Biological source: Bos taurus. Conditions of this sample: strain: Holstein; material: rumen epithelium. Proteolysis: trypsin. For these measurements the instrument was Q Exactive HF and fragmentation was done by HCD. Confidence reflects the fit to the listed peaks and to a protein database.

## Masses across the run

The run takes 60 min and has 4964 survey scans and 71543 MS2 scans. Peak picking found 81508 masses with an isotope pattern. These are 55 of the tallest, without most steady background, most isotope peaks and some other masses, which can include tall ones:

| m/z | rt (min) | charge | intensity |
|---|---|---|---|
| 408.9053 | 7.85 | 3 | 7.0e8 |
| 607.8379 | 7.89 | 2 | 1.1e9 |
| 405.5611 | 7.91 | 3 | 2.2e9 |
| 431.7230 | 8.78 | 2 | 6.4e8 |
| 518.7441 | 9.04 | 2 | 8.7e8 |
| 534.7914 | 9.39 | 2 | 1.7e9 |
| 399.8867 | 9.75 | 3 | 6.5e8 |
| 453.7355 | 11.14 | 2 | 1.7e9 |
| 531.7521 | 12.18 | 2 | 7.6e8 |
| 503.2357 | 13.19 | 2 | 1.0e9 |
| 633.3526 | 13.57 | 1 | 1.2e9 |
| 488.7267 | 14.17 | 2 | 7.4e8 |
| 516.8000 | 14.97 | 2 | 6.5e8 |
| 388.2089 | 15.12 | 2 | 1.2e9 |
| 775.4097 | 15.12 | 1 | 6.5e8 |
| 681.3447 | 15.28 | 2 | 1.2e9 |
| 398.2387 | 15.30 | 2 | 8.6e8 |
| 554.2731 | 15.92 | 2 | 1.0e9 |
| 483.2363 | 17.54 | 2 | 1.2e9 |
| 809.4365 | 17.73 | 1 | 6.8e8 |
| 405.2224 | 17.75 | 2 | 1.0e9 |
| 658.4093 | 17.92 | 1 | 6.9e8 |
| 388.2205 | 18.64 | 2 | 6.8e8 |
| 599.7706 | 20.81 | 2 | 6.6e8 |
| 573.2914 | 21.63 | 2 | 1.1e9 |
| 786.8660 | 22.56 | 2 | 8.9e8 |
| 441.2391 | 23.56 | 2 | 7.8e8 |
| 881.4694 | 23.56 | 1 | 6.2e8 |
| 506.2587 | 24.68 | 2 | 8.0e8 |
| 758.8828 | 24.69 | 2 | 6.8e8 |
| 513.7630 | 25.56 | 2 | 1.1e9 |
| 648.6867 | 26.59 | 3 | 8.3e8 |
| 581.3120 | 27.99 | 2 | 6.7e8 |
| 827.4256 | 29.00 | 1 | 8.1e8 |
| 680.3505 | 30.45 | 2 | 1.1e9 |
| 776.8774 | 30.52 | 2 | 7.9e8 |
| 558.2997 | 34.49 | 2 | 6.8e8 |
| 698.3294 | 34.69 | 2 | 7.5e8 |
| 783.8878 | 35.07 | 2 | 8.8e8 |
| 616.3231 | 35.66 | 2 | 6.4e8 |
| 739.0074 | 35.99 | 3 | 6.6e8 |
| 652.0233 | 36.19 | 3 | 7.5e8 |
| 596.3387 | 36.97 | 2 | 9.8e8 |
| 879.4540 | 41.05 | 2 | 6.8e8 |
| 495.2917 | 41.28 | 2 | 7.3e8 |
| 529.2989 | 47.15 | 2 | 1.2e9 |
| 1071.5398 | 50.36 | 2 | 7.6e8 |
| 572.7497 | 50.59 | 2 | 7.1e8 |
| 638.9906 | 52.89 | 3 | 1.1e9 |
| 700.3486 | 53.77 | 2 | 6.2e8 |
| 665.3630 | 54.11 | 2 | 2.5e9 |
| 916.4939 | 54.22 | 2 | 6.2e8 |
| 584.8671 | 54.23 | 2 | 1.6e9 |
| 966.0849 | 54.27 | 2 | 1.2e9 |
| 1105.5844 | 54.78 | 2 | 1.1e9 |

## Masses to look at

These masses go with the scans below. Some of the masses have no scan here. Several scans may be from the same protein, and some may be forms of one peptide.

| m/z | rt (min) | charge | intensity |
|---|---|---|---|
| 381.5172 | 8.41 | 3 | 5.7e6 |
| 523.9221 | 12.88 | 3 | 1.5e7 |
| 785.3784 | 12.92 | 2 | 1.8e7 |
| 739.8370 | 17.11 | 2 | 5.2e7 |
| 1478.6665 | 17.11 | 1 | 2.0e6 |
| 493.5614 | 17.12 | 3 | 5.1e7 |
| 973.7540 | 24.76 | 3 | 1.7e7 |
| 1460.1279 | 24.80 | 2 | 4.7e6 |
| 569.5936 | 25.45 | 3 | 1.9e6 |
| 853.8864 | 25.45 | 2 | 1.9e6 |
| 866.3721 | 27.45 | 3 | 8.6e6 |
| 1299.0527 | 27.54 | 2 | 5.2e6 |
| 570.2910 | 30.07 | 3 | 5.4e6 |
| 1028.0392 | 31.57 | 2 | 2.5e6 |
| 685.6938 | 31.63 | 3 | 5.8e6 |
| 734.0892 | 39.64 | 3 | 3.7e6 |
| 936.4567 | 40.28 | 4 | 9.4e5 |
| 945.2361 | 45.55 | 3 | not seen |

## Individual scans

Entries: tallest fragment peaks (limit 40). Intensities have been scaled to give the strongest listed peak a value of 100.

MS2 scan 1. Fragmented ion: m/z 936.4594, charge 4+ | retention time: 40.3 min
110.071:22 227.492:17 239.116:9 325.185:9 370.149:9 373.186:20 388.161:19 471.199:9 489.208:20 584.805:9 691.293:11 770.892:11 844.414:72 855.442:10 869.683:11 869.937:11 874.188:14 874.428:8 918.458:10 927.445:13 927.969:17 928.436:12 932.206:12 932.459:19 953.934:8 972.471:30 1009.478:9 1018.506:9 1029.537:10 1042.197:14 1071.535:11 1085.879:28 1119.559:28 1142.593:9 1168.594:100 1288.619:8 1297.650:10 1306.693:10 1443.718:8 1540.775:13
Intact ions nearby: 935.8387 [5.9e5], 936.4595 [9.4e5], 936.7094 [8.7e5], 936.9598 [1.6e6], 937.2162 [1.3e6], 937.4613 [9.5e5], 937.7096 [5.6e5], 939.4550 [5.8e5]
Fragment annotation:
* 844.414 = y7
* 972.471 = y8 +Q
* 1071.535 = y9 +V
* 1168.594 = y10 +P
* 584.805 = y10(2+)
* 1443.718 = y12 +FQ
* 1540.775 = y13 +P
* 770.892 = y13(2+)
* 918.458 = y24(3+)
* 388.161 = b3 +YSH
* 489.208 = b4 +T
* 691.293 = b6 +MA
* 953.934 = b17(2+)
* 370.149 = b3-18
* 471.199 = b4-18
* 932.206 = precursor-17(4+)
* 325.185 = QPV internal
* 373.186 = PFQ internal
* 110.071 = immonium H
* 932.459 = precursor-17(4+) isotope
Match: YSHTMAEAVNEARPMAFKPAPFQPVQPEESQVR
Match probability: 90%
Other contenders: nothing close
Source protein: Alpha-2-macroglobulin like 1 (A2ML1, F1MB32)

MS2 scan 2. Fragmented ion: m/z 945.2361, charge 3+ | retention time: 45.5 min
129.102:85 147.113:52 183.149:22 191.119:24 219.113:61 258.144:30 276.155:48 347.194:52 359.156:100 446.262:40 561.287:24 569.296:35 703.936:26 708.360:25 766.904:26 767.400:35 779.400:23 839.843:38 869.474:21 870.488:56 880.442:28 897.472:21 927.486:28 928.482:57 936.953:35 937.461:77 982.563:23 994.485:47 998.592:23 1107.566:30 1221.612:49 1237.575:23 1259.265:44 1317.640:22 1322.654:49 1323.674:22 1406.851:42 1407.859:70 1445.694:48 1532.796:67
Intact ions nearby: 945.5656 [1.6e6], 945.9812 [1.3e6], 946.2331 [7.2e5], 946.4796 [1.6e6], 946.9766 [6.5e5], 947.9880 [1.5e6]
Fragment annotation:
* 147.113 = y1 +K
* 276.155 = y2 +E
* 870.488 = y8
* 998.592 = y9 +K
* 1406.851 = y13
* 703.936 = y13(2+)
* 219.113 = b2 +AF
* 129.102 = y1-18
* 258.144 = y2-18
* 191.119 = a2
* 1407.859 = y13 isotope
Match: AFVPLKGGSDTLIKPVLVKPEGVLVEK
Match probability: 60%
Other contenders: nothing close
Source protein: Alpha-2-macroglobulin like 1 (A2ML1, F1MB32), if the peptide is right
Apparently also in the isolation window: KDDPLTNLNTAFDVAEK (2+, m/z 945.97): y3 347.194, b3 359.156, y4 446.262, y5 561.287, b5 569.296, y6 708.360, y8 880.442, b8 897.472, y9 994.485, y10 1107.566, y11 1221.612, y12 1322.654, b13 1445.694, y14 1532.796

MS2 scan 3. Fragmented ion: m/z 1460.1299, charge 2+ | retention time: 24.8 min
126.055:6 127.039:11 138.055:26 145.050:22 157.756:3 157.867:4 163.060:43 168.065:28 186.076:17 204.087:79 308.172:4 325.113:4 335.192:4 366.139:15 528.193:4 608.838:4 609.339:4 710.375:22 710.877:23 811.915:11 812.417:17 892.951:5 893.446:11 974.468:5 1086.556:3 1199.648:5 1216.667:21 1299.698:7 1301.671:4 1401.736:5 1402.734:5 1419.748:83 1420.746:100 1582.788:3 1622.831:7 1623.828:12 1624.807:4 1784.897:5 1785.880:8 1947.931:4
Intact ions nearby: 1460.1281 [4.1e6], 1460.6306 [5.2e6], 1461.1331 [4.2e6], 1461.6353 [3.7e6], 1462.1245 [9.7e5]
Fragment annotation:
* 335.192 = y3 +STK
* 308.172 = b3 +LGH
* 1086.556 = y10-17
* 138.055 = oxonium HexNAc fragment
* 168.065 = oxonium HexNAc-2H2O
* 186.076 = oxonium HexNAc-H2O
* 204.087 = oxonium HexNAc
* 366.139 = oxonium HexHexNAc
* 528.193 = oxonium Hex2HexNAc
* 608.838 = Y0(2+)
* 710.375 = Y1(2+)
* 811.915 = Y2(2+)
* 892.951 = Y3(2+)
* 1216.667 = Y0
* 1419.748 = Y1
* 1622.831 = Y2
* 1784.897 = Y3
* 609.339 = Y0(2+) isotope
* 710.877 = Y1(2+) isotope
* 812.417 = Y2(2+) isotope
* 1420.746 = Y1 isotope
* 1623.828 = Y2 isotope
Match: LGHVN[Glycan:HexNAc2Hex8]FTISTK
Match probability: 90%
Other contenders: nothing close
Source protein: Alpha-2-macroglobulin like 1 (A2ML1, F1MB32)

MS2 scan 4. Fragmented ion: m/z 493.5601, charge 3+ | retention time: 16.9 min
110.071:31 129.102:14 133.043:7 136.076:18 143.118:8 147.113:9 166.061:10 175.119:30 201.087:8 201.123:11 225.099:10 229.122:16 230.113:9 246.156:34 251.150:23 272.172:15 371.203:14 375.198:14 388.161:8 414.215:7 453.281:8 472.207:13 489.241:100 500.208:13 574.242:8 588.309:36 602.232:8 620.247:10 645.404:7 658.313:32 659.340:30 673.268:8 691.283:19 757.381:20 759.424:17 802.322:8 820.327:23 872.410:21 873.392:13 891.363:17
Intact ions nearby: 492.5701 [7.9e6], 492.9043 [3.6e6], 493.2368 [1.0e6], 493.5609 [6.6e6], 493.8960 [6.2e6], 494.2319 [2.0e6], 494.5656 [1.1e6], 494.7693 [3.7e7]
Fragment annotation:
* 175.119 = y1 +R
* 246.156 = y2 +A
* 375.198 = y3 +E
* 489.241 = y4 +N
* 588.309 = y5 +V
* 659.340 = y6 +A
* 388.161 = b3 +YSH
* 620.247 = b5 +TM
* 691.283 = b6 +A
* 820.327 = b7 +E
* 891.363 = b8 +A
* 602.232 = b5-18
* 802.322 = b7-18
* 201.087 = AE internal
* 225.099 = SH internal
* 110.071 = immonium H
* 136.076 = immonium Y
Match: YSHTMAEAVNEAR
Match probability: 99%
Other contenders: nothing close
Source protein: Alpha-2-macroglobulin like 1 (A2ML1, F1MB32)

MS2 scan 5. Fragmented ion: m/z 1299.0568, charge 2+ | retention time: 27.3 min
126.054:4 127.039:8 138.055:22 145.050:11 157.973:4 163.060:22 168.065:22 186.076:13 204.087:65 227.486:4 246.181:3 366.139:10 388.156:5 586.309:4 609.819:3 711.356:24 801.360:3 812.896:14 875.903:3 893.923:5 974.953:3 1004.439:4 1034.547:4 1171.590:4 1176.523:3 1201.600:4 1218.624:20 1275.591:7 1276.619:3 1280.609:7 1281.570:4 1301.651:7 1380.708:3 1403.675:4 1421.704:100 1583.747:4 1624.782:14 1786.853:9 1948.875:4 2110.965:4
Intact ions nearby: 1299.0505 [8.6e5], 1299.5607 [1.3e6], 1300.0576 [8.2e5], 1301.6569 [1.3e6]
Fragment annotation:
* 246.181 = y2 +VK
* 388.156 = b3 +SYH
* 801.360 = b6 +WNI
* 138.055 = oxonium HexNAc fragment
* 168.065 = oxonium HexNAc-2H2O
* 186.076 = oxonium HexNAc-H2O
* 204.087 = oxonium HexNAc
* 366.139 = oxonium HexHexNAc
* 609.819 = Y0(2+)
* 711.356 = Y1(2+)
* 812.896 = Y2(2+)
* 893.923 = Y3(2+)
* 974.953 = Y4(2+)
* 1218.624 = Y0
* 1421.704 = Y1
* 1624.782 = Y2
* 1786.853 = Y3
* 1948.875 = Y4
* 2110.965 = Y5
Match: SYHWN[Glycan:HexNAc2Hex6]ITAVK
Match probability: 90%
Other contenders: nothing close
Source protein: Alpha-2-macroglobulin like 1 (A2ML1, F1MB32)

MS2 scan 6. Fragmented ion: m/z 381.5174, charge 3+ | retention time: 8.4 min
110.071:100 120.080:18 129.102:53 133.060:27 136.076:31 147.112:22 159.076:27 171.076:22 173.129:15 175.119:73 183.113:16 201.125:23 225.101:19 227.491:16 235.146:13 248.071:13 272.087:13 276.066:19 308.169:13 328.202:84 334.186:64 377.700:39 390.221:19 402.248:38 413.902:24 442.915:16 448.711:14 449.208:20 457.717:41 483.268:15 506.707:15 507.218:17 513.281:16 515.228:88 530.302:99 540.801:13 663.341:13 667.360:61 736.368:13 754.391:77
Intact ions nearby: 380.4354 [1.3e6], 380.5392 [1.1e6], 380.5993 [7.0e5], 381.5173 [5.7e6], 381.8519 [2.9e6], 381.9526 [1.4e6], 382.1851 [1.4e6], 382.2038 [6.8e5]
Fragment annotation:
* 175.119 = y1 +R
* 402.248 = y3 +NL
* 530.302 = y4 +Q
* 667.360 = y5 +H
* 334.186 = y5(2+)
* 754.391 = y6 +S
* 377.700 = y6(2+)
* 457.717 = y7(2+) +C[Carbamidomethyl]
* 515.228 = y8(2+) +D
* 513.281 = y4-17
* 448.711 = y7-18(2+)
* 449.208 = y7-17(2+)
* 201.125 = a2
* 248.071 = C[Carbamidomethyl]S internal
* 276.066 = DC[Carbamidomethyl] internal
* 110.071 = immonium H
Match: IDC[Carbamidomethyl]SHQNLR
Match probability: 99%
Other contenders: nothing close
Source protein: Alpha-2-macroglobulin like 1 (A2ML1, F1MB32)

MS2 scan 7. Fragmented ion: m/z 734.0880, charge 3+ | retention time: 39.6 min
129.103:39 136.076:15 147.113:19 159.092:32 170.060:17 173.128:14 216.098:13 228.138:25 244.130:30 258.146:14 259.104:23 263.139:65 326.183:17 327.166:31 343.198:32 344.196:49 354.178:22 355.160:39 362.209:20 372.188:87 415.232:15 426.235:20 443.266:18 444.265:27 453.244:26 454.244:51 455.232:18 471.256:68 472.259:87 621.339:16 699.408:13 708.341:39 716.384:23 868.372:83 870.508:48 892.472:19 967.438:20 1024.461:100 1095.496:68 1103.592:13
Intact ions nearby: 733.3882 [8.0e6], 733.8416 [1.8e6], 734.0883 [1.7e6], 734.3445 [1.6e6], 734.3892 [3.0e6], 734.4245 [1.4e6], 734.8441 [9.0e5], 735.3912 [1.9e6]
Fragment annotation:
* 147.113 = y1 +K
* 892.472 = y8
* 129.103 = y1-18
* 258.146 = y2-18
* 426.235 = b9-18(2+)
Match: GGSDTLIKPVLVKPEGVLVEK and a sodium ion in place of a proton (+21.982 Da), position not fixed by the fragments
Match probability: 40%
Other contenders: nothing close
Source protein: Alpha-2-macroglobulin like 1 (A2ML1, F1MB32), if the peptide is right

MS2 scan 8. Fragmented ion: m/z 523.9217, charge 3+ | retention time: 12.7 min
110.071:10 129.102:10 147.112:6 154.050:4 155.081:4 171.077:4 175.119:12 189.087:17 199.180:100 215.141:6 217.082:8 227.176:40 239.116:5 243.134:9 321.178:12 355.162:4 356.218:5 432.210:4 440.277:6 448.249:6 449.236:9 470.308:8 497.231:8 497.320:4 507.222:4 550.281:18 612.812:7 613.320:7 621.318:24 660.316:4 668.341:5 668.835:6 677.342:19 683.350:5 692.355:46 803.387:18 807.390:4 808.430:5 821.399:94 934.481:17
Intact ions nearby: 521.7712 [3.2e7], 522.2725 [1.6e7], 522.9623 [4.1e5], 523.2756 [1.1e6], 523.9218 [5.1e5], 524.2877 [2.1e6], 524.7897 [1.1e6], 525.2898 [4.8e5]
Fragment annotation:
* 175.119 = y1 +R
* 448.249 = y4 +TAT
* 612.812 = y10(2+)
* 677.342 = y11(2+) +E
* 217.082 = b2 +SE
* 668.341 = y11-18(2+)
* 668.835 = y11-17(2+)
* 189.087 = a2
Match: SEEYRVETQTATR
Match probability: 90%
Other contenders: nothing close
Source protein: Alpha-2-macroglobulin like 1 (A2ML1, F1MB32)
Apparently also in the isolation window: LLEAATQSSK (2+, m/z 524.29): y1 147.112, b2 227.176, y3 321.178, b3 356.218, y4 449.236, y5 550.281, y6 621.318, y7 692.355, y8 821.399, y9 934.481

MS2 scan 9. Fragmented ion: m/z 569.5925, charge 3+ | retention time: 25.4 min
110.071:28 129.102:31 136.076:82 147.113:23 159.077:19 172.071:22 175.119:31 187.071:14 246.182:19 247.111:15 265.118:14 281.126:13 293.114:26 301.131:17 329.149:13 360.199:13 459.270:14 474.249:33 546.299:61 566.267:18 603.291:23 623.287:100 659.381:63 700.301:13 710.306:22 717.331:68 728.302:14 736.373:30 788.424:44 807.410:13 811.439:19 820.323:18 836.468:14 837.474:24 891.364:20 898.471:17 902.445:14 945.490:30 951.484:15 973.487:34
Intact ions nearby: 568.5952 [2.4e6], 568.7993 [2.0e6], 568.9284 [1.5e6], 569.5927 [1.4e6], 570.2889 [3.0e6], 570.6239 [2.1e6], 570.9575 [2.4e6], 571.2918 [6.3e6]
Compared with scan 4, this peptide measures about 228.10 Da heavier. Shared peaks include that scan's b7 and b8. Shifted by that mass: that scan's y2 to 474.249 (y4 here), y3 to 603.291 (y5 here), y4 to 717.331 (y6 here).
Fragment annotation:
* 247.111 = y2 +PM
* 474.249 = y4 +AR
* 603.291 = y5 +E
* 717.331 = y6 +N
* 820.323 = b7
* 891.364 = b8 +A
* 700.301 = y6-17
* 110.071 = immonium H
* 136.076 = immonium Y
Match: YSHTMAEAVNEARPM
Match probability: 90%
Other contenders: nothing close
Source protein: Alpha-2-macroglobulin like 1 (A2ML1, F1MB32)

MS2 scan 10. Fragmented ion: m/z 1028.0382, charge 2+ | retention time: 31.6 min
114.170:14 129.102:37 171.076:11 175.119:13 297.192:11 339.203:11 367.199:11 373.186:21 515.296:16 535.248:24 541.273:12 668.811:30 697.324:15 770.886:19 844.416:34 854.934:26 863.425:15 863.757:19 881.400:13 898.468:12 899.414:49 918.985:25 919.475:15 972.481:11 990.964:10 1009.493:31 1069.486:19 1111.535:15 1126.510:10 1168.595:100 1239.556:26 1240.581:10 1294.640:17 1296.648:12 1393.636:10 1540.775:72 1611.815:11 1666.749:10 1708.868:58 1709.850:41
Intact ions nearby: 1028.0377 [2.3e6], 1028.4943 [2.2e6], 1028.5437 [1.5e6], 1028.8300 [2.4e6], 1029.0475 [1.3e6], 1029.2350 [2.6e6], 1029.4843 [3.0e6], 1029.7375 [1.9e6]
Relative to scan 1, the neutral mass is about 1687.75 Da lighter. Shared peaks include that scan's y7, y8, y10, y13 and y13(2+).
Fragment annotation:
* 175.119 = y1 +R
* 844.416 = y7
* 972.481 = y8 +Q
* 1168.595 = y10 +PV
* 1296.648 = y11 +Q
* 1540.775 = y13 +PF
* 770.886 = y13(2+)
* 1611.815 = y14 +A
* 1708.868 = y15 +P
* 854.934 = y15(2+)
* 918.985 = y16(2+) +K
* 515.296 = b5
* 297.192 = KPA internal
* 373.186 = PFQ internal
* 541.273 = PAPFQ internal
Match: AFKPAPFQPVQPEESQVR
Match probability: 99%
Other contenders: nothing close
Source protein: Alpha-2-macroglobulin like 1 (A2ML1, F1MB32)

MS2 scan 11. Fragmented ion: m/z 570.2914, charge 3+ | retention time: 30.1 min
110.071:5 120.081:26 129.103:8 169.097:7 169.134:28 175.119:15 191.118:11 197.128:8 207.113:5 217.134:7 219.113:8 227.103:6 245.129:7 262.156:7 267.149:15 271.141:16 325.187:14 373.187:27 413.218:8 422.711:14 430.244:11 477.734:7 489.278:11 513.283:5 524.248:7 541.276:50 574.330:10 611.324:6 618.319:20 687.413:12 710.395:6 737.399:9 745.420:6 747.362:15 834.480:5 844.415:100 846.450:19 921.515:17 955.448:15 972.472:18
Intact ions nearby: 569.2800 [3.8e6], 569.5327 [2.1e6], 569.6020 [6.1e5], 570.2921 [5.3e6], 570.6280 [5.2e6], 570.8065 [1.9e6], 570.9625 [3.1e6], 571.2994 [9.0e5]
Compared with scan 10, this peptide measures about 346.21 Da lighter. Shared peaks include that scan's y1, y7 and y8.
Fragment annotation:
* 175.119 = y1 +R
* 489.278 = y4 +SQV
* 618.319 = y5 +E
* 747.362 = y6 +E
* 844.415 = y7 +P
* 422.711 = y7(2+)
* 972.472 = y8 +Q
* 169.097 = b2 +PA
* 413.218 = b4 +PF
* 541.276 = b5 +Q
* 737.399 = b7 +PV
* 955.448 = y8-17
* 477.734 = y8-18(2+)
* 524.248 = b5-17
* 513.283 = a5
* 169.134 = PV-28 internal
* 197.128 = PV internal
* 217.134 = PF-28 internal
* 227.103 = PE internal
* 245.129 = PF internal
* 325.187 = QPV internal
* 373.187 = PFQ internal
* 120.081 = immonium F
Match: PAPFQPVQPEESQVR
Match probability: 99%
Other contenders: nothing close
Source protein: Alpha-2-macroglobulin like 1 (A2ML1, F1MB32)

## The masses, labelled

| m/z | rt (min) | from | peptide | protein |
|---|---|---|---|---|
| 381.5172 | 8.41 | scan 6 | IDC[Carbamidomethyl]SHQNLR | A2ML1 |
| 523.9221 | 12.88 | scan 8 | SEEYRVETQTATR | A2ML1 |
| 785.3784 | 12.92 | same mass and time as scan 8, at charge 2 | SEEYRVETQTATR | A2ML1 |
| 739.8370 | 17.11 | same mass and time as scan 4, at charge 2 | YSHTMAEAVNEAR | A2ML1 |
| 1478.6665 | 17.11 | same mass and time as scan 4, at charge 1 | YSHTMAEAVNEAR | A2ML1 |
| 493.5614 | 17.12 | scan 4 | YSHTMAEAVNEAR | A2ML1 |
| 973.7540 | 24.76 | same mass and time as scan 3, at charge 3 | LGHVN[Glycan:HexNAc2Hex8]FTISTK | A2ML1 |
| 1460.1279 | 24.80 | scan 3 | LGHVN[Glycan:HexNAc2Hex8]FTISTK | A2ML1 |
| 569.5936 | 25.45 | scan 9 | YSHTMAEAVNEARPM | A2ML1 |
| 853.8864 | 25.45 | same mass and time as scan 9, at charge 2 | YSHTMAEAVNEARPM | A2ML1 |
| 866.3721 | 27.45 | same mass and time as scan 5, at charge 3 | SYHWN[Glycan:HexNAc2Hex6]ITAVK | A2ML1 |
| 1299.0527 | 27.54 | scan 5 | SYHWN[Glycan:HexNAc2Hex6]ITAVK | A2ML1 |
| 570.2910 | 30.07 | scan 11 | PAPFQPVQPEESQVR | A2ML1 |
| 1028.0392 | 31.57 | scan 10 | AFKPAPFQPVQPEESQVR | A2ML1 |
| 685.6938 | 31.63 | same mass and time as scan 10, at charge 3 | AFKPAPFQPVQPEESQVR | A2ML1 |
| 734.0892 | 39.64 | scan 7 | GGSDTLIKPVLVKPEGVLVEK with a sodium ion in place of a proton (+21.982 Da) (unlocalised) (only a guess) | A2ML1, if the peptide is right |
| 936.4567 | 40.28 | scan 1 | YSHTMAEAVNEARPMAFKPAPFQPVQPEESQVR | A2ML1 |
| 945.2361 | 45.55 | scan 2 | AFVPLKGGSDTLIKPVLVKPEGVLVEK (uncertain) | A2ML1, if the peptide is right |

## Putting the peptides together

- Scans 1, 3, 4, 5, 6, 8, 9, 10 and 11: 9 peptides of Alpha-2-macroglobulin like 1 (A2ML1, F1MB32). These scans cover residues 693-734, 833-845 and 857-877 of its 1458 residues. Scans 2 and 7 may belong here too.